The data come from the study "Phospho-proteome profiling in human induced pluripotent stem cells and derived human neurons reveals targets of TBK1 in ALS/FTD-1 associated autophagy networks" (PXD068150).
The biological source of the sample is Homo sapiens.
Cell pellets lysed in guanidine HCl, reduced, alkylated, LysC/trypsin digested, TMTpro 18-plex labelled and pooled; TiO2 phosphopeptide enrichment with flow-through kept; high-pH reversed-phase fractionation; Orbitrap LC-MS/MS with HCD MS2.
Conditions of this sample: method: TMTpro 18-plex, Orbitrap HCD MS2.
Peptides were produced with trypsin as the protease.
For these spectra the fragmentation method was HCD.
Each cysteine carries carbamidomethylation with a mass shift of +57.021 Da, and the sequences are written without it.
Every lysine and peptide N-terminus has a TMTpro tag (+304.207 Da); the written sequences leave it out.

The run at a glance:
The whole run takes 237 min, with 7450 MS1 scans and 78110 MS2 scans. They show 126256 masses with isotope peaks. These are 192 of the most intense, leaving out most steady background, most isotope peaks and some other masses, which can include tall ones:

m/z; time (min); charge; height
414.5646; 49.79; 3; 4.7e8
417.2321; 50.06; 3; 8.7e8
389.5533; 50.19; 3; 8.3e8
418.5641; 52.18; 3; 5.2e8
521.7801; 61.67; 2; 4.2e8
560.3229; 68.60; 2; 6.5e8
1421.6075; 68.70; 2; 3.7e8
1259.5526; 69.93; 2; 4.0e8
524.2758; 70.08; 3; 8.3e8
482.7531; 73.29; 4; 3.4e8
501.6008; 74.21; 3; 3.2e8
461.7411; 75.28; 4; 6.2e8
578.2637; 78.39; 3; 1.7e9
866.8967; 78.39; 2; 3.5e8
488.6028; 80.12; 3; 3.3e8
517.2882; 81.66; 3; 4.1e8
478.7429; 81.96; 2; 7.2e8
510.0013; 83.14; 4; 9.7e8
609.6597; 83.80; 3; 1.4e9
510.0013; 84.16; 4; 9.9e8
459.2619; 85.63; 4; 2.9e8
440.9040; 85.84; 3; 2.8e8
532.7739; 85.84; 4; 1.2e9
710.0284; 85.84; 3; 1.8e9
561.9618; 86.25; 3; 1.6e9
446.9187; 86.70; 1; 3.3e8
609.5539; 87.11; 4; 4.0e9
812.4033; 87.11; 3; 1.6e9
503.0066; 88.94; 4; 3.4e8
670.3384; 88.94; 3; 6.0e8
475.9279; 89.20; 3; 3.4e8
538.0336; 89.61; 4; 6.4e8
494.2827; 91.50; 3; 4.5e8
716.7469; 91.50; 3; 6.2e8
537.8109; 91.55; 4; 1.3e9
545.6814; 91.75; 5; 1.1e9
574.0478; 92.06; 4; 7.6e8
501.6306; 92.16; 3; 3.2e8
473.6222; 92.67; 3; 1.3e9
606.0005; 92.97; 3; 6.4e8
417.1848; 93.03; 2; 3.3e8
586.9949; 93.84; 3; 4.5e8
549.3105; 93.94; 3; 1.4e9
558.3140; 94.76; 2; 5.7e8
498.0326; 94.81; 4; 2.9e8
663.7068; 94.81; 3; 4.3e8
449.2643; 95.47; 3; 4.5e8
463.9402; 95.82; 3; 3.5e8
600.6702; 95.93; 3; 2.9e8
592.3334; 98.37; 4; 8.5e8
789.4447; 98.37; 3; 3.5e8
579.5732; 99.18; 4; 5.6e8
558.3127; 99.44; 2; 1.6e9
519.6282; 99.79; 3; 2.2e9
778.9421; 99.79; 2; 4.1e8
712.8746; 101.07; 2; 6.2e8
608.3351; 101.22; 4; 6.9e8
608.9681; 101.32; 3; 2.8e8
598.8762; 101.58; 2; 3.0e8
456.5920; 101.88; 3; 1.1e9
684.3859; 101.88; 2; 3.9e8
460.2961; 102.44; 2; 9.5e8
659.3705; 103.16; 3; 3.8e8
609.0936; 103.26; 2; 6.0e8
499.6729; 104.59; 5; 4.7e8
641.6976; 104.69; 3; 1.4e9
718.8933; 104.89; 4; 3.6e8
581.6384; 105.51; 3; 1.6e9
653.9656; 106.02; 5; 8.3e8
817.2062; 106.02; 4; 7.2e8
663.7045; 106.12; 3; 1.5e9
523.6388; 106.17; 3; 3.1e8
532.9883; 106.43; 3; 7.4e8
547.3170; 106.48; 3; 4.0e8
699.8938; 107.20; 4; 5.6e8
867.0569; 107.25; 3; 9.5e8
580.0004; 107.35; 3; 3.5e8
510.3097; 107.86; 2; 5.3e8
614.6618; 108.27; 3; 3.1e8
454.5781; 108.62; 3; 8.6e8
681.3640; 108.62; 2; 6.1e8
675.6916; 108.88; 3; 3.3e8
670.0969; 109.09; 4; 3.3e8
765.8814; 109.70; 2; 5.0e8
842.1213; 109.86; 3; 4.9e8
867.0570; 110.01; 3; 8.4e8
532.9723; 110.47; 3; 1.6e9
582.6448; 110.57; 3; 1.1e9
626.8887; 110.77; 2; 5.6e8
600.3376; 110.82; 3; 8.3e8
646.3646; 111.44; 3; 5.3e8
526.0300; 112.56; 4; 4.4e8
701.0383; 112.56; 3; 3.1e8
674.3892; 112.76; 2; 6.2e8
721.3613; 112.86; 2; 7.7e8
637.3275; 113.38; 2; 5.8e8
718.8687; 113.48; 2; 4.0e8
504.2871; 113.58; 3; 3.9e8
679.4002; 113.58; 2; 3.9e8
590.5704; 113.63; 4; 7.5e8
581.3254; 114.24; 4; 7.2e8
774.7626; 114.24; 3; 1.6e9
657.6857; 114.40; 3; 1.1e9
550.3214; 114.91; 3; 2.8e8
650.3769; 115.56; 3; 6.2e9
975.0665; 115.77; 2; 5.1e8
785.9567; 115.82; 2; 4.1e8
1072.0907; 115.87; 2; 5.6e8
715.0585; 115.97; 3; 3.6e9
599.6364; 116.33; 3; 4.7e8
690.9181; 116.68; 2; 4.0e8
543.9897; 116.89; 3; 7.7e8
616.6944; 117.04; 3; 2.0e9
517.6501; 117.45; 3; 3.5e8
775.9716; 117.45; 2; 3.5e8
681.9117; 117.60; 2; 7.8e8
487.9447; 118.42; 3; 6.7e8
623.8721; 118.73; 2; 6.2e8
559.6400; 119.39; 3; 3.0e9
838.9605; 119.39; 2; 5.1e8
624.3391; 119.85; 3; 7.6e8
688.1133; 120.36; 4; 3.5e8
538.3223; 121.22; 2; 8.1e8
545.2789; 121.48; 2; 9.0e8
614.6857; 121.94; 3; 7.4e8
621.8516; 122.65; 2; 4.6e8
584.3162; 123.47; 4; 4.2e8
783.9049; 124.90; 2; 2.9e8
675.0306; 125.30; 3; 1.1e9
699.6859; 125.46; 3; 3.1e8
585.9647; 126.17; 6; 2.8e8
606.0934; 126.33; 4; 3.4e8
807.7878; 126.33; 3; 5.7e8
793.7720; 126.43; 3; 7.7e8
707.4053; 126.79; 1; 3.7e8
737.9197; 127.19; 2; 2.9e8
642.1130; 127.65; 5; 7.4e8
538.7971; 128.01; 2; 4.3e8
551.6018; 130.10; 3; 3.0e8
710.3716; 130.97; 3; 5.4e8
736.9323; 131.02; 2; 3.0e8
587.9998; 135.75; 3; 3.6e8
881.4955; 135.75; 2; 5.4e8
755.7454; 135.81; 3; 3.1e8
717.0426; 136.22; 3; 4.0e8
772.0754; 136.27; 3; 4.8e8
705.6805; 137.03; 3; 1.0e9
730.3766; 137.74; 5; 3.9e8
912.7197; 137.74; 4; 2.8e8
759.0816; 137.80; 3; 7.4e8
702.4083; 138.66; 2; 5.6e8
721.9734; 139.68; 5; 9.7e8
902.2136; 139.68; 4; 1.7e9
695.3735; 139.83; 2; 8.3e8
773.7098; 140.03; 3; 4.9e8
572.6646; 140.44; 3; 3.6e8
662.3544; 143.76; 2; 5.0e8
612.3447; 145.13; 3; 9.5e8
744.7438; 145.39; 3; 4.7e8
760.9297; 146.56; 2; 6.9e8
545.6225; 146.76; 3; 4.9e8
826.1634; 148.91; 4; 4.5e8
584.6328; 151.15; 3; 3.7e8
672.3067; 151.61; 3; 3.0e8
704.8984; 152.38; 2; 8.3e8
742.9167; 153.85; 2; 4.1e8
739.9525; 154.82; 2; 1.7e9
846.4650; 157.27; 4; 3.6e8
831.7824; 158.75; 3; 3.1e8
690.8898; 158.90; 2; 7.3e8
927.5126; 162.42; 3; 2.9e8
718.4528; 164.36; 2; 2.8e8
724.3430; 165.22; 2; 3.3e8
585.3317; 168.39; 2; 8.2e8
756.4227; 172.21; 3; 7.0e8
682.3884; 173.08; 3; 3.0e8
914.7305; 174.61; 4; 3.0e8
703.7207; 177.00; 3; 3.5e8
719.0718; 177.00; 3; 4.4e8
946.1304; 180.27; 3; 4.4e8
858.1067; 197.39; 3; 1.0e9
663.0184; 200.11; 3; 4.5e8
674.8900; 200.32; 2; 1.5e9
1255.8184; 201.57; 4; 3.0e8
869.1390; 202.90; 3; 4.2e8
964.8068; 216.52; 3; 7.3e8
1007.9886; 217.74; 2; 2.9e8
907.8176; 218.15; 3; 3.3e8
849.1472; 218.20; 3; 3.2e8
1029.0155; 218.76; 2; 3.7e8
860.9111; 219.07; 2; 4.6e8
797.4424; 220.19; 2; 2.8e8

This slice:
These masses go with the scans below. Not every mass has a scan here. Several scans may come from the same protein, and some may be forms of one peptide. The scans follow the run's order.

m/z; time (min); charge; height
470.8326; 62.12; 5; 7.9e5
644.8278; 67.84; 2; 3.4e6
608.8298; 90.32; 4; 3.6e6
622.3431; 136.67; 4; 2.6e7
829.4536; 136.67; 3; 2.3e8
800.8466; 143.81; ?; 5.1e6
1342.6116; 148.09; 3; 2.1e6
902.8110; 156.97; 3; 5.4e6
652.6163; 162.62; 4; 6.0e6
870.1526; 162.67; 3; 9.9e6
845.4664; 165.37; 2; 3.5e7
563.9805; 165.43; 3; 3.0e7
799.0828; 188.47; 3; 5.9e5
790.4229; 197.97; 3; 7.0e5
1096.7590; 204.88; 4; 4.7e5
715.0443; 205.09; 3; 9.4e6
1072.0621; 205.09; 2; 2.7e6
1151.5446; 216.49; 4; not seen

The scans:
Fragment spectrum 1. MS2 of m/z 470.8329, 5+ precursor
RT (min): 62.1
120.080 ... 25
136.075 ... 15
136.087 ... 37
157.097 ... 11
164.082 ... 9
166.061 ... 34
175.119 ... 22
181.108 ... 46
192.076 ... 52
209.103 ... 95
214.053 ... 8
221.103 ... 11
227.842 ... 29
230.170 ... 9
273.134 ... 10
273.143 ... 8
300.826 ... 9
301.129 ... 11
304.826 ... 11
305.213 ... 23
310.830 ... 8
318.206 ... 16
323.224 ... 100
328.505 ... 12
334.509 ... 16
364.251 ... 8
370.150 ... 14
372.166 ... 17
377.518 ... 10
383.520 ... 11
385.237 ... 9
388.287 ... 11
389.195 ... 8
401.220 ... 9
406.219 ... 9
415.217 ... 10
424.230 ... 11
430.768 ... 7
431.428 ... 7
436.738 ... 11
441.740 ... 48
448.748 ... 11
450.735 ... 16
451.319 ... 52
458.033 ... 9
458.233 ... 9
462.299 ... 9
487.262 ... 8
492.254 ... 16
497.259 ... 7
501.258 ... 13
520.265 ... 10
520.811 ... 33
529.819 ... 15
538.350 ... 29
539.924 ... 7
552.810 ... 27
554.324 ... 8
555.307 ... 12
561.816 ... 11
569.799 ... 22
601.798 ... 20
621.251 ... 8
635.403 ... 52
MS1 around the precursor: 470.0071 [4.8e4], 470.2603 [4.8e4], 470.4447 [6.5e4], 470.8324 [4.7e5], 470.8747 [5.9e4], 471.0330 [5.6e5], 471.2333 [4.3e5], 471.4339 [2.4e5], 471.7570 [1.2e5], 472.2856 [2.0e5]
Peak labels: y1 +K 451.319 | y2 +S 538.350 | y3 +P 635.403 | y3^2 318.206 | y7^2 601.798 | b5^2 450.735 | b5^3 300.826 | b6^2 +T 501.258 | b6^3 334.509 | b7^3 +M(ox) 383.520 | y5-H3PO4^2 430.768 | y7-H3PO4^2 552.810 | y7-CH4SO^2 569.799 | b6-H2O^2 492.254 | prec-CH4SO^5 458.033 | immonium Y 136.075 | cleaved tag 305.213 | prec-CH4SO^5 13C 458.233
Leading candidate: AHYSHTM(ox)PM(ox)RS(ph)PSK, tentative, 50%; alternatively another sequence or form, tentative, 50%

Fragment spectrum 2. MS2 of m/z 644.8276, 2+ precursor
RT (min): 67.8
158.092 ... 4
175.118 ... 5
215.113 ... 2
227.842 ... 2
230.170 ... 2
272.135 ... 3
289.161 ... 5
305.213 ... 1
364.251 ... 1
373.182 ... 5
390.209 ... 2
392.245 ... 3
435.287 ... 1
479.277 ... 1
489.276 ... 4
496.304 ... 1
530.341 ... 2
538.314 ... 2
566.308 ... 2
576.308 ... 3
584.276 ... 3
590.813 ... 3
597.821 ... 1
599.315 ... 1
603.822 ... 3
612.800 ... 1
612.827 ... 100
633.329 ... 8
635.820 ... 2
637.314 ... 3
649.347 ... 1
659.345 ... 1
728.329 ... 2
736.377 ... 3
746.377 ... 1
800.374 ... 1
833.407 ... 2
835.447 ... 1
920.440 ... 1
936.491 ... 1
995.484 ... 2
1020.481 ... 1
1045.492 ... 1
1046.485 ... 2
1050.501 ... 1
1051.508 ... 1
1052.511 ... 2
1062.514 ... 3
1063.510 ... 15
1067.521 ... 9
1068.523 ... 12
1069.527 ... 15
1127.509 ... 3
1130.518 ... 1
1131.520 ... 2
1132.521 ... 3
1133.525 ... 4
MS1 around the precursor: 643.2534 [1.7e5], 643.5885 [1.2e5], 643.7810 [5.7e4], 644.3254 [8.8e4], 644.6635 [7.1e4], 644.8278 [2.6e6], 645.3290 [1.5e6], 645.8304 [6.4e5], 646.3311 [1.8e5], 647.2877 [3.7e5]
Peak labels: y1 +R 175.118 | y3 +GG 289.161 | y4 +T 390.209 | y5 +V 489.276 | y6 +S 576.308 | b1 +S 392.245 | b2 +S 479.277 | b3 +S 566.308 | b5 +M(ox)S 800.374 | y1-NH3 158.092 | y2-NH3 215.113 | y3-NH3 272.135 | y4-NH3 373.182 | y7-CH4SO 659.345 | y8-CH4SO 746.377 | y9-CH4SO 833.407 | b4-CH4SO 649.347 | b5-CH4SO 736.377 | b6-CH4SO 835.447 | b7-CH4SO 936.491 | a1 364.251 | a3 538.314 | prec-CH4SO^2 612.827 | prec-H2O^2 635.820 | cleaved tag 305.213
Leading candidate: SSSM(ox)SVTGGR, firm, 99%

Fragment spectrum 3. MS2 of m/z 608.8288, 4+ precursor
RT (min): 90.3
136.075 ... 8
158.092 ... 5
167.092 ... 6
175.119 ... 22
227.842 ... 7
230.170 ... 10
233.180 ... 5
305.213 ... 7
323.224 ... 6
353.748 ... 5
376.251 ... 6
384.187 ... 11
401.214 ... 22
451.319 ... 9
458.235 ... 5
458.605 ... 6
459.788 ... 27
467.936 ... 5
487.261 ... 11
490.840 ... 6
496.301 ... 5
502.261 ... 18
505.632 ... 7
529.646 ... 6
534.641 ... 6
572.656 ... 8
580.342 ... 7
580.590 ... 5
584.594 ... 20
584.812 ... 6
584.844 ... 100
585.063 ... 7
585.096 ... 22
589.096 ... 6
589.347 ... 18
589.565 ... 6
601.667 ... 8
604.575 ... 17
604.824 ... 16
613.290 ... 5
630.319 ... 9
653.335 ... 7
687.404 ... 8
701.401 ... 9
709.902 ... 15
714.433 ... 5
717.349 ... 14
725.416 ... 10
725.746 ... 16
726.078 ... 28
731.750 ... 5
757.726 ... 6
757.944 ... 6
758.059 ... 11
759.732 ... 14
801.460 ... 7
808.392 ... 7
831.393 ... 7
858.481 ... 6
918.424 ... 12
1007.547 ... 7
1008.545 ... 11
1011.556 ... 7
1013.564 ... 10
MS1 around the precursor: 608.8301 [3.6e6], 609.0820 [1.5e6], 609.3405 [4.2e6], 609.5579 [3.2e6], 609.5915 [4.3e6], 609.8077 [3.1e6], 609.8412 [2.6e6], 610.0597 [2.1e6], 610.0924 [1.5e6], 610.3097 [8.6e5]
Peak labels: y1 +R 175.119 | y3 +PE 401.214 | y4 +T 502.261 | y5 +Q 630.319 | y6 +S 717.349 | y7 +N 831.393 | y8 +S 918.424 | b6^2 701.401 | b6^3 467.936 | b7^2 +L 757.944 | b7^3 505.632 | b8^2 +S 801.460 | b8^3 534.641 | b9^2 +N 858.481 | b9^3 572.656 | b10^3 +S 601.667 | y1-NH3 158.092 | y3-NH3 384.187 | y5-NH3 613.290 | b12-H2O^2 1007.547 | prec-NH3^4 604.575 | immonium Y 136.075 | cleaved tag 305.213 | prec-NH3^4 13C 604.824
Leading candidate: KREESYLSNSQTPER, firm, 99%

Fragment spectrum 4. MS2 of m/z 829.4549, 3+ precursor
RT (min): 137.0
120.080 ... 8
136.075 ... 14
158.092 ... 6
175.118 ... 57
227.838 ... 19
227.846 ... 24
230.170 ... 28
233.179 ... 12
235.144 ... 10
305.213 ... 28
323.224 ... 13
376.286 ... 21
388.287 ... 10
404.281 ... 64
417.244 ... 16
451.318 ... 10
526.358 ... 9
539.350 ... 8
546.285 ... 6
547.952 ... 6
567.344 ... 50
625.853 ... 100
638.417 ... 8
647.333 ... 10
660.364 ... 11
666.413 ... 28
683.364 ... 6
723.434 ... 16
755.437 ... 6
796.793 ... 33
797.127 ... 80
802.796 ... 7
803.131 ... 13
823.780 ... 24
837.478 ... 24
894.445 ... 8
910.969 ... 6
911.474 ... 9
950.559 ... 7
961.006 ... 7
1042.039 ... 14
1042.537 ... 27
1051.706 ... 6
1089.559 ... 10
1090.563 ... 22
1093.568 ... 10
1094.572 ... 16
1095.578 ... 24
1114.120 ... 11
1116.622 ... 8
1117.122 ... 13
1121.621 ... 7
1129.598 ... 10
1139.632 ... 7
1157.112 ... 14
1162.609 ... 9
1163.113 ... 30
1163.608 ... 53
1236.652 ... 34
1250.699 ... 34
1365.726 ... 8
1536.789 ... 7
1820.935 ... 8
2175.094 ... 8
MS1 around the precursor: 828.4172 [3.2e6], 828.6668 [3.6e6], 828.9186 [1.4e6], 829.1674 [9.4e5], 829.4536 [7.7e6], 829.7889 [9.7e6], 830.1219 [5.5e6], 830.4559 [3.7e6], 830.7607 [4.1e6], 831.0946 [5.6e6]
Peak labels: y1 +R 175.118 | y3 +LE 417.244 | y4 +E 546.285 | y5 +T 647.333 | y8 +GNK 1250.699 | y8^2 625.853 | b1 +V 404.281 | b2 +Y 567.344 | b3 +V 666.413 | b4 +G 723.434 | b5 +N 837.478 | b6 +L 950.559 | b8 +GN 1121.621 | y1-NH3 158.092 | a1 376.286 | a2 539.350 | a3 638.417 | immonium Y 136.075 | cleaved tag 305.213
Leading candidate: VYVGNLGNNGNKTELER with an M+1 precursor, good, 90%

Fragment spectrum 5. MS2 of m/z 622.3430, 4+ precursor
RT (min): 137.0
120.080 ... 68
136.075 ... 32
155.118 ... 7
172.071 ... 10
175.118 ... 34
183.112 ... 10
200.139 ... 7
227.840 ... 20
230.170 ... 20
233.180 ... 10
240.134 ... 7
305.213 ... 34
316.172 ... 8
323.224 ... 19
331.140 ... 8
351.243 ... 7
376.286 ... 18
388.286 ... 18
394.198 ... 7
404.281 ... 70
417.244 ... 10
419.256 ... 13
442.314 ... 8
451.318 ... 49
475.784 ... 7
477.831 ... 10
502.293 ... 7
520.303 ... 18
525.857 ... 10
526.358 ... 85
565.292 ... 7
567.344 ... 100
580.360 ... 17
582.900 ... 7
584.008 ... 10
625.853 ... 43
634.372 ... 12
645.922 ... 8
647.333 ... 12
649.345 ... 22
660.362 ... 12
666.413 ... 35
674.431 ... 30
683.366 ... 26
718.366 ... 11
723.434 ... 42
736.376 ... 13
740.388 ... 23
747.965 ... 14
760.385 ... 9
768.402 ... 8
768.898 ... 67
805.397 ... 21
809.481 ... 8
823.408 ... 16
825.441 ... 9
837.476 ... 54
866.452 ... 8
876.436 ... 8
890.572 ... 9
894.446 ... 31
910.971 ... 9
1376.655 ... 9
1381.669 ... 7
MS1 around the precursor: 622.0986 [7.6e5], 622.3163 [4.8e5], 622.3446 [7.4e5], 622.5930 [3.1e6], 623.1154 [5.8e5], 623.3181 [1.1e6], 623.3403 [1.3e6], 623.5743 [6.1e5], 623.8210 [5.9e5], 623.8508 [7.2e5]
Peak labels: y1 +K 451.318 | y2^2 +K 442.314 | y3^2 +A 477.831 | y4^2 +P 526.358 | y4^3 351.243 | y5^2 +L 582.900 | b1 +N 419.256 | b2 +T 520.303 | b3 +E 649.345 | b4 +S 736.376 | b5 +S 823.408 | b6 +A 894.446 | y7-H3PO4^2 645.922 | y8-H3PO4^2 674.431 | y9-H3PO4^2 747.965 | b2-H2O 502.293 | b4-H2O 718.366 | b5-H2O 805.397 | b6-H2O 876.436 | a6 866.452 | immonium F 120.080 | cleaved tag 305.213
Leading candidate: NTESSAFGGS(ph)LPAKK, firm, 99%

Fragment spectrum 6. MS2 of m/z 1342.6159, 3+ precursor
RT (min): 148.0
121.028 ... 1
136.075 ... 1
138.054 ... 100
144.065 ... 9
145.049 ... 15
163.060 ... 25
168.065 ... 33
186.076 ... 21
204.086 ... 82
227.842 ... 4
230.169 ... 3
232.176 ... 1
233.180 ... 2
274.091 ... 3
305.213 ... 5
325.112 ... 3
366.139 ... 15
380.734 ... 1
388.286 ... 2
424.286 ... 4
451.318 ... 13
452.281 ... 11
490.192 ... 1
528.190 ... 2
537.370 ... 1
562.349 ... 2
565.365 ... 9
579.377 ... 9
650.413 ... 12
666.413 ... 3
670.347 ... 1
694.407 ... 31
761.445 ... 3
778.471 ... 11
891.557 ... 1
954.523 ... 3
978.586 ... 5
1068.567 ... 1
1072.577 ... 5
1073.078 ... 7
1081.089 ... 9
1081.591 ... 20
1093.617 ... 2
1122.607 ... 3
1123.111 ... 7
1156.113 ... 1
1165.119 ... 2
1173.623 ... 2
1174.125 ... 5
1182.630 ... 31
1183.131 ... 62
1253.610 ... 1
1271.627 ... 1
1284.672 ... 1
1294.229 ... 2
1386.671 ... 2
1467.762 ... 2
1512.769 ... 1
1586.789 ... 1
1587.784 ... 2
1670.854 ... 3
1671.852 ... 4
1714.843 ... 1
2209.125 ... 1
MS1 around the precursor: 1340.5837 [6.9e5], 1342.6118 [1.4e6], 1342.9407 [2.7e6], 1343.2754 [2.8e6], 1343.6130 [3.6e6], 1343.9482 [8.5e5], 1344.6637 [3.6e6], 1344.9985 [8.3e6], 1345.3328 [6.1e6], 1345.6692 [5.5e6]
Peak labels: y1 +K 451.318 | y2 +Q 579.377 | y3 +A 650.413 | y4 +Q 778.471 | y5 +I 891.557 | y6 +S 978.586 | y7 +D 1093.617 | y10 +PYN 1467.762 | b1 +F 452.281 | b2 +L 565.365 | b3 +E 694.407 | b5 +PY 954.523 | b6 +N 1068.567 | y2-NH3 562.349 | y4-NH3 761.445 | a1 424.286 | a2 537.370 | a3 666.413 | HexNAc fragment oxonium 138.054 | HexNAc fragment oxonium 144.065 | HexNAc-2H2O oxonium 168.065 | HexNAc-H2O oxonium 186.076 | HexNAc oxonium 204.086 | HexHexNAc oxonium 366.139 | Hex2HexNAc oxonium 528.190 | Y0^2 1081.089 | Y1^2 1182.630 | int(PYND) 490.192 | immonium Y 136.075 | cleaved tag 305.213 | Y0^2 13C 1081.591 | Y1^2 13C 1183.131
Leading candidate: FLEPYNDSIQAQK with an N-glycan of about 1865 Da, composition not settled, good, 90%

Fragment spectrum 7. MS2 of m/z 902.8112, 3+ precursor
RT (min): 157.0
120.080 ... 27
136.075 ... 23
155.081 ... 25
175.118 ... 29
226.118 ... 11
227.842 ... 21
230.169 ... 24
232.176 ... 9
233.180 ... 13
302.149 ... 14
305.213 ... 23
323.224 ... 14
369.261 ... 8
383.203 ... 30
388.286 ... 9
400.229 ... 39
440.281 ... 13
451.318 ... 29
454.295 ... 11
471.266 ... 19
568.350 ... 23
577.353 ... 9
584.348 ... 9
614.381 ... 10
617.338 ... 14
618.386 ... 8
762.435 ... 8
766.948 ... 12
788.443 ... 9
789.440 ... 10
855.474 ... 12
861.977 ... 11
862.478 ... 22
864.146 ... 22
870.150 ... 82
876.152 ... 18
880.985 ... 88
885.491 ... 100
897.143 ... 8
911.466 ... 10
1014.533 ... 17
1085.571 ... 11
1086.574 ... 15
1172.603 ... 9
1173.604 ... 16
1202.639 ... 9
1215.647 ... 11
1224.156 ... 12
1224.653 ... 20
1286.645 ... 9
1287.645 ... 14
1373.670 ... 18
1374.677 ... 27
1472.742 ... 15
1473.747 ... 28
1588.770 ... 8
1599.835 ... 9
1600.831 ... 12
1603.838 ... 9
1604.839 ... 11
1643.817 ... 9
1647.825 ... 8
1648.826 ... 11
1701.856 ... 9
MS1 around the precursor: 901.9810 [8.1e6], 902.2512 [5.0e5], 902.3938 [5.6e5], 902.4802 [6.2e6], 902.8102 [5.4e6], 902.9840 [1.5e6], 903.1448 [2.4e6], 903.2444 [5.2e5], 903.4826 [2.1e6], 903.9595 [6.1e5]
Peak labels: y1 +R 175.118 | y4 +PGA 400.229 | y5 +A 471.266 | y6 +L 584.348 | y8 +GF 788.443 | y9 +P 885.491 | y10 +E 1014.533 | y11 +A 1085.571 | y12 +S 1172.603 | y13 +N 1286.645 | y14 +S 1373.670 | y15 +V 1472.742 | b1^2 +K 369.261 | b5^2 617.338 | y4-NH3 383.203 | b3-H3PO4^2 454.295 | b5-H3PO4^2 568.350 | b11-H3PO4^2 861.977 | int(APG) 226.118 | int(PGF) 302.149 | immonium F 120.080 | cleaved tag 305.213 | y8 13C 789.440 | b11-H3PO4^2 13C 862.478 | y11 13C 1086.574 | y12 13C 1173.604 | y13 13C 1287.645 | y14 13C 1374.677 | y15 13C 1473.747
Leading candidate: KTS(ph)LDVSNSAEPGFLAPGAR with an M+1 precursor, fair, 80%; alternatively KT(ph)SLDVSNSAEPGFLAPGAR with an M+1 precursor, speculative, 15%
The site of the modification is ambiguous.

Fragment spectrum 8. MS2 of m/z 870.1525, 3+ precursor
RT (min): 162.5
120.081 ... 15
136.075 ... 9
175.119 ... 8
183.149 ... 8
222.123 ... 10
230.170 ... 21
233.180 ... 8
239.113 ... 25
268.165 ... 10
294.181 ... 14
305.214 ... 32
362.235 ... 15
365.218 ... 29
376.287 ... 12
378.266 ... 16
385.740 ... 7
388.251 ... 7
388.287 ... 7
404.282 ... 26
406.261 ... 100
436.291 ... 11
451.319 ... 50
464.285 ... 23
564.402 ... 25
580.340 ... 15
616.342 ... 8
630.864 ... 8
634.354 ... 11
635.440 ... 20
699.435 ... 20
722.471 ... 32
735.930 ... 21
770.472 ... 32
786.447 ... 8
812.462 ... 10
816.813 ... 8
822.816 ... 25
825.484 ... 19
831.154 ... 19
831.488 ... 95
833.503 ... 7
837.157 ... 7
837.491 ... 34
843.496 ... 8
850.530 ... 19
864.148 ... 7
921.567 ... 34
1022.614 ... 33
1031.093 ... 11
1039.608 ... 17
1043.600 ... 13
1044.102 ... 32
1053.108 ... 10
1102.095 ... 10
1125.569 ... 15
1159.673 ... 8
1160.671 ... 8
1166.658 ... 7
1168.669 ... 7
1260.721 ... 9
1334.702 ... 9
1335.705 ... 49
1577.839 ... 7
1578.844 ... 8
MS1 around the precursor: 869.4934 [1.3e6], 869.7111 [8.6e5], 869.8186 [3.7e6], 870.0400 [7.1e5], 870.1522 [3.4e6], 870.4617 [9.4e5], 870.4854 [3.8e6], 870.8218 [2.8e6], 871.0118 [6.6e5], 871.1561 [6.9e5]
Peak labels: y1 +K 451.319 | y2 +L 564.402 | y3 +A 635.440 | y4 +S 722.471 | y5 +Q 850.530 | y6 +A 921.567 | y7 +T 1022.614 | y8 +H 1159.673 | y8^2 580.340 | y9 +T 1260.721 | y9^2 630.864 | y11^2 +PI 735.930 | b1 +T 406.261 | b4 +PPV 699.435 | b5 +A 770.472 | y5-NH3 833.503 | b8-H3PO4 1039.608 | a1 378.266 | prec-H3PO4^3 837.157 | prec-NH3^3 864.148 | int(PVA) 268.165 | int(PPV) 294.181 | int(PPVA) 365.218 | int(PPVAV) 464.285 | cleaved tag 305.214 | prec-H3PO4^3 13C 837.491 | y8 13C 1160.671
Leading candidate: TPPVAVTS(ph)PITHTAQSALK with an M+1 precursor, fair, 80%; alternatively TPPVAVT(ph)SPITHTAQSALK with an M+1 precursor, speculative, 20%
The site of the modification is ambiguous.

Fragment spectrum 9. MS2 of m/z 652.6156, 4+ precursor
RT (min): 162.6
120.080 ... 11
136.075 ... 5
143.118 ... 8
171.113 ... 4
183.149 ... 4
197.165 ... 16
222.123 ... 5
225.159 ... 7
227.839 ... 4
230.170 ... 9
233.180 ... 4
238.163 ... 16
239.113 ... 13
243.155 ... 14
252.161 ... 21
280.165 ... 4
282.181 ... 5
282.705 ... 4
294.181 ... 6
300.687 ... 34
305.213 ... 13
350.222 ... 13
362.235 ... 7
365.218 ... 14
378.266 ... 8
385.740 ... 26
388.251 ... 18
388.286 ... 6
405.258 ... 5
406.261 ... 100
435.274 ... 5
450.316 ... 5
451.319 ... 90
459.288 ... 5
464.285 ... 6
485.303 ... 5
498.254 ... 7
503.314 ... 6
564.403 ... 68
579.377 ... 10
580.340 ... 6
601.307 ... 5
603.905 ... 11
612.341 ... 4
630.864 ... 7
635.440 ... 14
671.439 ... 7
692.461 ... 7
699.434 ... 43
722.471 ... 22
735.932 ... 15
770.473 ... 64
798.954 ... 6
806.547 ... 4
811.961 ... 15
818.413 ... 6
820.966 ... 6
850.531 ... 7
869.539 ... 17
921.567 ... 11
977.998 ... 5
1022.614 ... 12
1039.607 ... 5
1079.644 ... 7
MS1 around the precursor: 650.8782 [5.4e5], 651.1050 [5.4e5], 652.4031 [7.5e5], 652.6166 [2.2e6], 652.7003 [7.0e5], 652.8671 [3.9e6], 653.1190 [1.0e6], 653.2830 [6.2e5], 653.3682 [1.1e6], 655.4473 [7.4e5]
Peak labels: y1 +K 451.319 | y2 +L 564.403 | y2^2 282.705 | y3 +A 635.440 | y4 +S 722.471 | y5 +Q 850.531 | y6 +A 921.567 | y7 +T 1022.614 | y8^2 +H 580.340 | y9^2 +T 630.864 | y11^2 +PI 735.932 | b1 +T 406.261 | b2 +P 503.314 | b4 +PV 699.434 | b5 +A 770.473 | b6 +V 869.539 | y13-H3PO4^2 820.966 | b2-H2O 485.303 | b8-H3PO4 1039.607 | b16-H2O^2 977.998 | a1 378.266 | a4 671.439 | int(VA-CO) 143.118 | int(VA) 171.113 | int(TH) 239.113 | int(PPV) 294.181 | int(PPVA) 365.218 | int(PPVAV) 464.285 | cleaved tag 305.213
Leading candidate: TPPVAVTS(ph)PITHTAQSALK, good, 95%; alternatively TPPVAVT(ph)SPITHTAQSALK, speculative, 5%
The site of the modification is ambiguous.

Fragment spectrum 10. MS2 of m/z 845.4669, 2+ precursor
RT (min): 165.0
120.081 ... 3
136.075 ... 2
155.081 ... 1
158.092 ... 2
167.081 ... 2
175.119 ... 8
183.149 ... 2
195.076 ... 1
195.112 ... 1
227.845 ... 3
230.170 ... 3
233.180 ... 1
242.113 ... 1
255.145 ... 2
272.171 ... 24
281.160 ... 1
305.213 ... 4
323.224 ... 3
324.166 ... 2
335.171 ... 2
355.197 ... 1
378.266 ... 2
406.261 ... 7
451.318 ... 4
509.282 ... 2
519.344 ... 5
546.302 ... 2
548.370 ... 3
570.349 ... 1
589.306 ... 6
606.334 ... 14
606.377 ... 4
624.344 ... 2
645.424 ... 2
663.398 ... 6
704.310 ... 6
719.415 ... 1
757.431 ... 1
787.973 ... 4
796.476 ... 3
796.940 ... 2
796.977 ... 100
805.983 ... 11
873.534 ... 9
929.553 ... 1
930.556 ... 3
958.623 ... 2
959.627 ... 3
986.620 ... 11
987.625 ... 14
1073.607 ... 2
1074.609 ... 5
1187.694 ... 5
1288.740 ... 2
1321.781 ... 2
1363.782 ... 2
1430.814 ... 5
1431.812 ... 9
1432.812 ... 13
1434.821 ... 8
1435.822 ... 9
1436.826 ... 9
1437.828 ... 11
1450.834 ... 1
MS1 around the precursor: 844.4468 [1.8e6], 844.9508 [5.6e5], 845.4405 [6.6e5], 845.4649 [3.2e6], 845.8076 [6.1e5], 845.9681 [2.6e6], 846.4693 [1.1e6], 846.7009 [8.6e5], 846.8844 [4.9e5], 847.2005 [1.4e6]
Peak labels: y1 +R 175.119 | y2 +P 272.171 | y6 704.310 | b1 +T 406.261 | b2 +I 519.344 | b3 +S 606.377 | b4 +G 663.398 | b6 +PL 873.534 | b7 +I 986.620 | y1-NH3 158.092 | y2-NH3 255.145 | y5-H3PO4 509.282 | y6-H3PO4 606.334 | y7-H3PO4 719.415 | y9-H3PO4 929.553 | y11-H3PO4 1073.607 | a1 378.266 | a7 958.623 | prec-H3PO4^2 796.476 | int(SGP) 242.113 | int(ISGP) 355.197 | cleaved tag 305.213
Leading candidate: TISGPLIPPAS(ph)PR, firm, 99%

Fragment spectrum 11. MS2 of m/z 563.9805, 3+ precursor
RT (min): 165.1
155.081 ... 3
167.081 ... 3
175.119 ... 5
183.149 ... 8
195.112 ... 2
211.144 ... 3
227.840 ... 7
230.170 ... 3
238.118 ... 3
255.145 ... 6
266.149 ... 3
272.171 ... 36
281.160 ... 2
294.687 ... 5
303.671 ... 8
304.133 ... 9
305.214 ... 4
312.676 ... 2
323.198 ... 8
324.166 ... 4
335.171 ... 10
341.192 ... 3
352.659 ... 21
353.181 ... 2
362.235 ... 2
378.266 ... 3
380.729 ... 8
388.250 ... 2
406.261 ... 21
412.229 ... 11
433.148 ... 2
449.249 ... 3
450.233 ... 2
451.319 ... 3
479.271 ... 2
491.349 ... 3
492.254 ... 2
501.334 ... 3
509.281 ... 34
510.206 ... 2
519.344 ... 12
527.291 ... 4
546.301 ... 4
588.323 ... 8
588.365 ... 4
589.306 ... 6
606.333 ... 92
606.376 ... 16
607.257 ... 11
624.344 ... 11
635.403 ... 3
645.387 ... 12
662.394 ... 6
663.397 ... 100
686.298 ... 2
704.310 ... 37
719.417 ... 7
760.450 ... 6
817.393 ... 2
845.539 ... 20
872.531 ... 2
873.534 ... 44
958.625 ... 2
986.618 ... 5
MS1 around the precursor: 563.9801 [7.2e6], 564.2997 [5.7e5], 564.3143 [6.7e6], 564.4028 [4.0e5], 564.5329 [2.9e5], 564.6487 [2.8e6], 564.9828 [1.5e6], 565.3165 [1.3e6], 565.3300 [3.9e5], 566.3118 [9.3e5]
Same neutral mass as scan 10, in a different charge state and at about the same time. Recurring here: scan 10's b2, b3, b4, b6, b7, y1, y2 and y6.
Peak labels: y1 +R 175.119 | y2 +P 272.171 | y4 +AS(ph) 510.206 | y5 +P 607.257 | y5^2 304.133 | y6 +P 704.310 | y6^2 352.659 | y7 +I 817.393 | b1 +T 406.261 | b2 +I 519.344 | b3 +S 606.376 | b4 +G 663.397 | b5 +P 760.450 | b6 +L 873.534 | b7 +I 986.618 | y2-NH3 255.145 | y3-H3PO4 341.192 | y4-H3PO4 412.229 | y5-H3PO4 509.281 | y6-H3PO4 606.333 | y6-H2O 686.298 | y6-H3PO4^2 303.671 | y7-H3PO4 719.417 | b2-H2O 501.334 | b3-H2O 588.365 | b4-H2O 645.387 | a1 378.266 | a2 491.349 | a4 635.403 | a6 845.539 | a7 958.625 | int(GP) 155.081 | int(PL-CO) 183.149 | int(PP) 195.112 | int(PL) 211.144 | int(PPA) 266.149 | int(PPAS(ph)) 433.148 | cleaved tag 305.214
Leading candidate: TISGPLIPPAS(ph)PR, firm, 99%

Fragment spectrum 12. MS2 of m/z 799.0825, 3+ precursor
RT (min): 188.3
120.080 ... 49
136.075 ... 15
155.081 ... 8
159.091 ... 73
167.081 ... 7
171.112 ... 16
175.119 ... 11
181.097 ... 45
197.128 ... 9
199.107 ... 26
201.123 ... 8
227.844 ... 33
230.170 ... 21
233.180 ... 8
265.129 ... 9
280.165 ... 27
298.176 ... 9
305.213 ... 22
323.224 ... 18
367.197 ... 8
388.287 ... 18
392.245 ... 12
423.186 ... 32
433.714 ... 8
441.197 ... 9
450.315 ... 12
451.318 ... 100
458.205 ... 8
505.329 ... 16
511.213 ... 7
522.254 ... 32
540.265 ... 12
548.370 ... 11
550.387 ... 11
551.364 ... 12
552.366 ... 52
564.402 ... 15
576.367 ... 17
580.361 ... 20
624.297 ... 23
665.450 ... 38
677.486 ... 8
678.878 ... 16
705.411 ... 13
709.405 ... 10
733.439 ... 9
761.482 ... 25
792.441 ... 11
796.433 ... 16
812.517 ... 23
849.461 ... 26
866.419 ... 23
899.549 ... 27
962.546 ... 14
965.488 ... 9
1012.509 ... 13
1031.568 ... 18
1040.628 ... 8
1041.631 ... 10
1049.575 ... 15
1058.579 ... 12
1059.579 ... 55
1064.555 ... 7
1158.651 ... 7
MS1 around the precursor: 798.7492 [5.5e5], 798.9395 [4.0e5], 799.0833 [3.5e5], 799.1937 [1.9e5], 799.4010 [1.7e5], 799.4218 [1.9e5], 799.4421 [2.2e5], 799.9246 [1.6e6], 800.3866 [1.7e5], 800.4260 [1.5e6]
Peak labels: y1 +K 451.318 | y2 +E 580.361 | y3 +E 709.405 | y4 +S 796.433 | y6 +SE 1012.509 | b1 +S 392.245 | b2 +L 505.329 | b3 +A 576.367 | b4 +E 705.411 | b5 +S 792.441 | b6 +G 849.461 | b7 +L 962.546 | b8 +S 1049.575 | b8-H2O 1031.568 | a3 548.370 | immonium F 120.080 | immonium W 159.091 | cleaved tag 305.213
Leading candidate: SLAESGLSWFSESEEK with an M+1 precursor, firm, 99%

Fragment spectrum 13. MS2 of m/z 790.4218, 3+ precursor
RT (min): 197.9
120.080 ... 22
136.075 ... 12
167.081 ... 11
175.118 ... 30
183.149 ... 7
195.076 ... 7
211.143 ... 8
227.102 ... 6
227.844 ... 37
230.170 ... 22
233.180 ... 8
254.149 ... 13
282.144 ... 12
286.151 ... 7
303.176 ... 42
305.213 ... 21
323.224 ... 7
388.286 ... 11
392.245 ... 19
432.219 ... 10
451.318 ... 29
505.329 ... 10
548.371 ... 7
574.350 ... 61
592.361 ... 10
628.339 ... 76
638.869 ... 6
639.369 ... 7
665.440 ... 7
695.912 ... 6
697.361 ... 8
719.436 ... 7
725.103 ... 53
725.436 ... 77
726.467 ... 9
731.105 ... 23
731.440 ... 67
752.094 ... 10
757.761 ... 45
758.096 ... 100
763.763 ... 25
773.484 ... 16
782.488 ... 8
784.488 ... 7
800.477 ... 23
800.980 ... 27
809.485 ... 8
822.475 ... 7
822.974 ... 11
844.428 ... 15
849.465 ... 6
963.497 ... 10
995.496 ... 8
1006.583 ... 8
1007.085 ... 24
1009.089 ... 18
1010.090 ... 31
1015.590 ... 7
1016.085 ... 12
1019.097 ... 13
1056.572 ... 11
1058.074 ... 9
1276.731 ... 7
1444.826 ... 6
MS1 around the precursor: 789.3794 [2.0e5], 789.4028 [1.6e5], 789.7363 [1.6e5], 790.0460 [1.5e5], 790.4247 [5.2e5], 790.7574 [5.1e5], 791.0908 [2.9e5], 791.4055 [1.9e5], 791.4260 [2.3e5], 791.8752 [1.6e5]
Peak labels: y1 +R 175.118 | y2 +Q 303.176 | y3 +E 432.219 | y5 +PV 628.339 | y11^2 849.465 | b1 +S 392.245 | b2 +L 505.329 | y2-NH3 286.151 | y6-H3PO4 697.361 | y7-H3PO4 844.428 | y8-H3PO4 1276.731 | y8-H3PO4^2 638.869 | y11-H3PO4^2 800.477 | b3-H3PO4 574.350 | b5-H3PO4 784.488 | b7-H3PO4^2 665.440 | b9-H3PO4^2 822.475 | prec-H3PO4^3 757.761 | immonium F 120.080 | cleaved tag 305.213 | y8-H3PO4^2 13C 639.369 | prec-H3PO4^3 13C 758.096 | y11-H3PO4^2 13C 800.980 | b9-H3PO4^2 13C 822.974
Leading candidate: SLS(ph)PLIKFS(ph)PVEQR, firm, 99%

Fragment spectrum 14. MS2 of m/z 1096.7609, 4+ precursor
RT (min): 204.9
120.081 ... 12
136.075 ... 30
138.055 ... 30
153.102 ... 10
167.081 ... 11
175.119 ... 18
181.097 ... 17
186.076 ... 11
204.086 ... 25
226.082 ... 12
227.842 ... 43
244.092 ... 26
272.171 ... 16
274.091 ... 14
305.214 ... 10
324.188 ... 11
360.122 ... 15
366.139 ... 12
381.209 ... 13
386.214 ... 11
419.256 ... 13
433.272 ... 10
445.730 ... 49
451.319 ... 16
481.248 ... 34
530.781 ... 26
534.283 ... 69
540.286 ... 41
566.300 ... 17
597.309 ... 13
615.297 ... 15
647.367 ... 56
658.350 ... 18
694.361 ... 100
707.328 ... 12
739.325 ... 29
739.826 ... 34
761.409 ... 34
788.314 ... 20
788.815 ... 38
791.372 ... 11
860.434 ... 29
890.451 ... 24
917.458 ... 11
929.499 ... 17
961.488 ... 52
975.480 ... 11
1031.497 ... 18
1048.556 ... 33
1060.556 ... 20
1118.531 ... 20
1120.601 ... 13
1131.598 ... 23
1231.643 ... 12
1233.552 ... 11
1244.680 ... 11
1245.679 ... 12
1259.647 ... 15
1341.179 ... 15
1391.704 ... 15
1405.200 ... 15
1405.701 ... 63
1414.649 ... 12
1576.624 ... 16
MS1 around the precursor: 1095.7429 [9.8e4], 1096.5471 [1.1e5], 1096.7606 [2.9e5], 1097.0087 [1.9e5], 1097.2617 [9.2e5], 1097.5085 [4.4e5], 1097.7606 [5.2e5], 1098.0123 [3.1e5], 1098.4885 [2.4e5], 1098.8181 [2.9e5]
Peak labels: y1 +R 175.119 | y2 +P 272.171 | y4 +GG 386.214 | y6 +PG 540.286 | y7 +G 597.309 | y8 +P 694.361 | y17^2 788.314 | b1 +N 419.256 | b2 +D 534.283 | b3 +I 647.367 | b4 +N 761.409 | b5 +E 890.451 | b6 +A 961.488 | b7 +V 1060.556 | b8 +A 1131.598 | b9 +L 1244.680 | b14^2 929.499 | b18^2 1120.601 | b23^2 1405.200 | y10-H3PO4 860.434 | y11-H3PO4 917.458 | y13-H3PO4 1031.497 | y14-H3PO4 1118.531 | y15-H3PO4 1233.552 | y17-H3PO4^2 739.325 | int(NE-H2O) 226.082 | int(NE) 244.092 | int(PM(ox)D) 360.122 | immonium Y 136.075 | cleaved tag 305.214 | y17-H3PO4^2 13C 739.826 | y17^2 13C 788.815 | b9 13C 1245.679
Leading candidate: NDINEAVALLTNERPGLDYGGYEPM(ox)DSGGGPS(ph)PGPGGGPR, firm, 99%

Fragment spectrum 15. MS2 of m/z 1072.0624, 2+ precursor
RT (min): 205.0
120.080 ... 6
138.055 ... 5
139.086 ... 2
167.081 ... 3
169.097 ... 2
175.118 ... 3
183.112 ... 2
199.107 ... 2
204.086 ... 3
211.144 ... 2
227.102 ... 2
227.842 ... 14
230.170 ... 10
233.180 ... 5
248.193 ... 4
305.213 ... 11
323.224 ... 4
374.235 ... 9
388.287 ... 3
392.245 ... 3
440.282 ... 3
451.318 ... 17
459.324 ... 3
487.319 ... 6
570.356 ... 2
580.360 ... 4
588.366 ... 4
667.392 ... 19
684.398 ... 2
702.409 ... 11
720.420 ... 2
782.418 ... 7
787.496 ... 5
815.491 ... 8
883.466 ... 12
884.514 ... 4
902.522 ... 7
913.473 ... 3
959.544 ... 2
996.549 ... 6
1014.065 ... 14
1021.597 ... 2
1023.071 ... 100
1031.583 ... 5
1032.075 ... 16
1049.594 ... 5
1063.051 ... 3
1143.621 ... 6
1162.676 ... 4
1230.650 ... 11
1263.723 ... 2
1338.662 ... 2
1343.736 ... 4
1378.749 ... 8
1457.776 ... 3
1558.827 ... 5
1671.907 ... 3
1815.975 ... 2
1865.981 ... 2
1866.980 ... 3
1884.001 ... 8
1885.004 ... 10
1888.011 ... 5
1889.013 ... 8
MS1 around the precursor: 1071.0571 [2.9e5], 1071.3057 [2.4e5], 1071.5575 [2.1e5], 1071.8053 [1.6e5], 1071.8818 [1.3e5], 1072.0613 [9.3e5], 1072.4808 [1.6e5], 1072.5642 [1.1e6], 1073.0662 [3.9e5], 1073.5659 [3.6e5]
Peak labels: y1 +K 451.318 | y2 +E 580.360 | y3 +S 667.392 | y4 +D 782.418 | y5 +T 883.466 | y6 +L 996.549 | y7 +F 1143.621 | y8 +S 1230.650 | y9 +L 1343.736 | y10 +N 1457.776 | y11 +T 1558.827 | y12 +L 1671.907 | b5 913.473 | b2-H3PO4 487.319 | b3-H3PO4 588.366 | b4-H3PO4 702.409 | b5-H3PO4 815.491 | b6-H3PO4 902.522 | b7-H3PO4 1049.594 | b8-H3PO4 1162.676 | b9-H3PO4 1263.723 | b10-H3PO4 1378.749 | prec-H3PO4^2 1023.071 | prec-H2O^2 1063.051 | immonium F 120.080 | cleaved tag 305.213
Leading candidate: S(ph)LTNLSFLTDSEK, firm, 98%

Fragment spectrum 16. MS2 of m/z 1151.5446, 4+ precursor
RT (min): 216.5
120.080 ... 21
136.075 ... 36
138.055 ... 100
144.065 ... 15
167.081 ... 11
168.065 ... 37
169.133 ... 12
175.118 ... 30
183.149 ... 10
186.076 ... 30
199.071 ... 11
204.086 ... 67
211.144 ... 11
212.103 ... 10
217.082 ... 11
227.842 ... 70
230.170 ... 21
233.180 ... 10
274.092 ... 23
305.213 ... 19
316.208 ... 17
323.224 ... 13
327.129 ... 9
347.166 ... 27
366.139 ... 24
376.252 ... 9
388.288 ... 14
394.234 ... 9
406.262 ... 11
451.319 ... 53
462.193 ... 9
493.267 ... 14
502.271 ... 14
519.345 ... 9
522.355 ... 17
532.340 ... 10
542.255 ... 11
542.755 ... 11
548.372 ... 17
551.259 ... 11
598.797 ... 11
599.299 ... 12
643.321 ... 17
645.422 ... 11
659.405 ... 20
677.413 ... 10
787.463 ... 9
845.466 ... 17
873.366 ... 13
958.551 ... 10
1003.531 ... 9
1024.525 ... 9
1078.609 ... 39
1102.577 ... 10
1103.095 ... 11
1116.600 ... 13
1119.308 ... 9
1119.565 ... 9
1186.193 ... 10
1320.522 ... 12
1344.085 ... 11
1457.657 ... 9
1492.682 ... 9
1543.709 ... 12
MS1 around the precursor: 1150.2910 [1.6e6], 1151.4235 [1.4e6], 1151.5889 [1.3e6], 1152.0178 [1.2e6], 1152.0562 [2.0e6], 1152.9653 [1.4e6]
Peak labels: y1 +R 175.118 | y3 +GD 347.166 | y4 +N(deam) 462.193 | y8 873.366 | y13 1320.522 | b1 +T 406.262 | b2 +I 519.345 | b4 +SA 677.413 | b4-H2O 659.405 | b5-H2O 787.463 | b7-H3PO4 1003.531 | immonium Y 136.075 | cleaved tag 305.213
Leading candidate: TISAQDT(ph)LAYATALLNEKEQSGSSNGSESSPANEN(deam)GDR with an M+1 precursor, good, 90%

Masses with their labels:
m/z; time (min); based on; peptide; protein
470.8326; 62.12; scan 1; AHYSHTM(ox)PM(ox)RS(ph)PSK (uncertain); NAV1, if the peptide is right
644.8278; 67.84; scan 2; SSSM(ox)SVTGGR; NAV1
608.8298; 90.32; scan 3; KREESYLSNSQTPER; HAUS6
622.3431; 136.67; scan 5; NTESSAFGGS(ph)LPAKK; HAUS6
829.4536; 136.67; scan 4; VYVGNLGNNGNKTELER with an M+1 precursor; SRSF3
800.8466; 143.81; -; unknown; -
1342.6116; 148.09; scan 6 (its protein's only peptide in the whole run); FLEPYNDSIQAQK carrying about 1865 Da of N-glycan of unsettled composition; ATP1B2 (rests on one peptide)
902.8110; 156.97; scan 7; KTS(ph)LDVSNSAEPGFLAPGAR with an M+1 precursor (site uncertain); NAV1
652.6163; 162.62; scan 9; TPPVAVTS(ph)PITHTAQSALK (site uncertain); NAV1
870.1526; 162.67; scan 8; TPPVAVTS(ph)PITHTAQSALK with an M+1 precursor (site uncertain); NAV1
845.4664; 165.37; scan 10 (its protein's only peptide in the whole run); TISGPLIPPAS(ph)PR; WIPF3 (rests on one peptide)
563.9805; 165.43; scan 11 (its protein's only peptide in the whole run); TISGPLIPPAS(ph)PR; WIPF3 (rests on one peptide)
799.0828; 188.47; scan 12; SLAESGLSWFSESEEK with an M+1 precursor; NAV1
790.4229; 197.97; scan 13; SLS(ph)PLIKFS(ph)PVEQR; HAUS6
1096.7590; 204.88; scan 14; NDINEAVALLTNERPGLDYGGYEPM(ox)DSGGGPS(ph)PGPGGGPR; USP24
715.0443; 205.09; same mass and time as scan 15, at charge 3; S(ph)LTNLSFLTDSEK; NAV1
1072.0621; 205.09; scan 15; S(ph)LTNLSFLTDSEK; NAV1
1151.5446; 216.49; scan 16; TISAQDT(ph)LAYATALLNEKEQSGSSNGSESSPANEN(deam)GDR with an M+1 precursor; USP24

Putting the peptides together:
- Scans 2, 7, 8, 9, 12 and 15: 5 peptides of Neuron navigator 1 (NAV1, Q8NEY1). These scans cover residues 90-102, 464-479, 534-552, 646-665 and 679-688 of its 1877 residues. Scan 1 may belong here too.
- Scans 3, 5 and 13: 3 peptides of HAUS augmin-like complex subunit 6 (HAUS6, Q7Z4H7). These scans cover residues 515-529, 847-861 and 906-919 of its 955 residues.
- Scans 14 and 16: 2 peptides of Ubiquitin carboxyl-terminal hydrolase 24 (USP24, Q9UPU5). These scans cover residues 32-71 and 2559-2596 of its 2620 residues.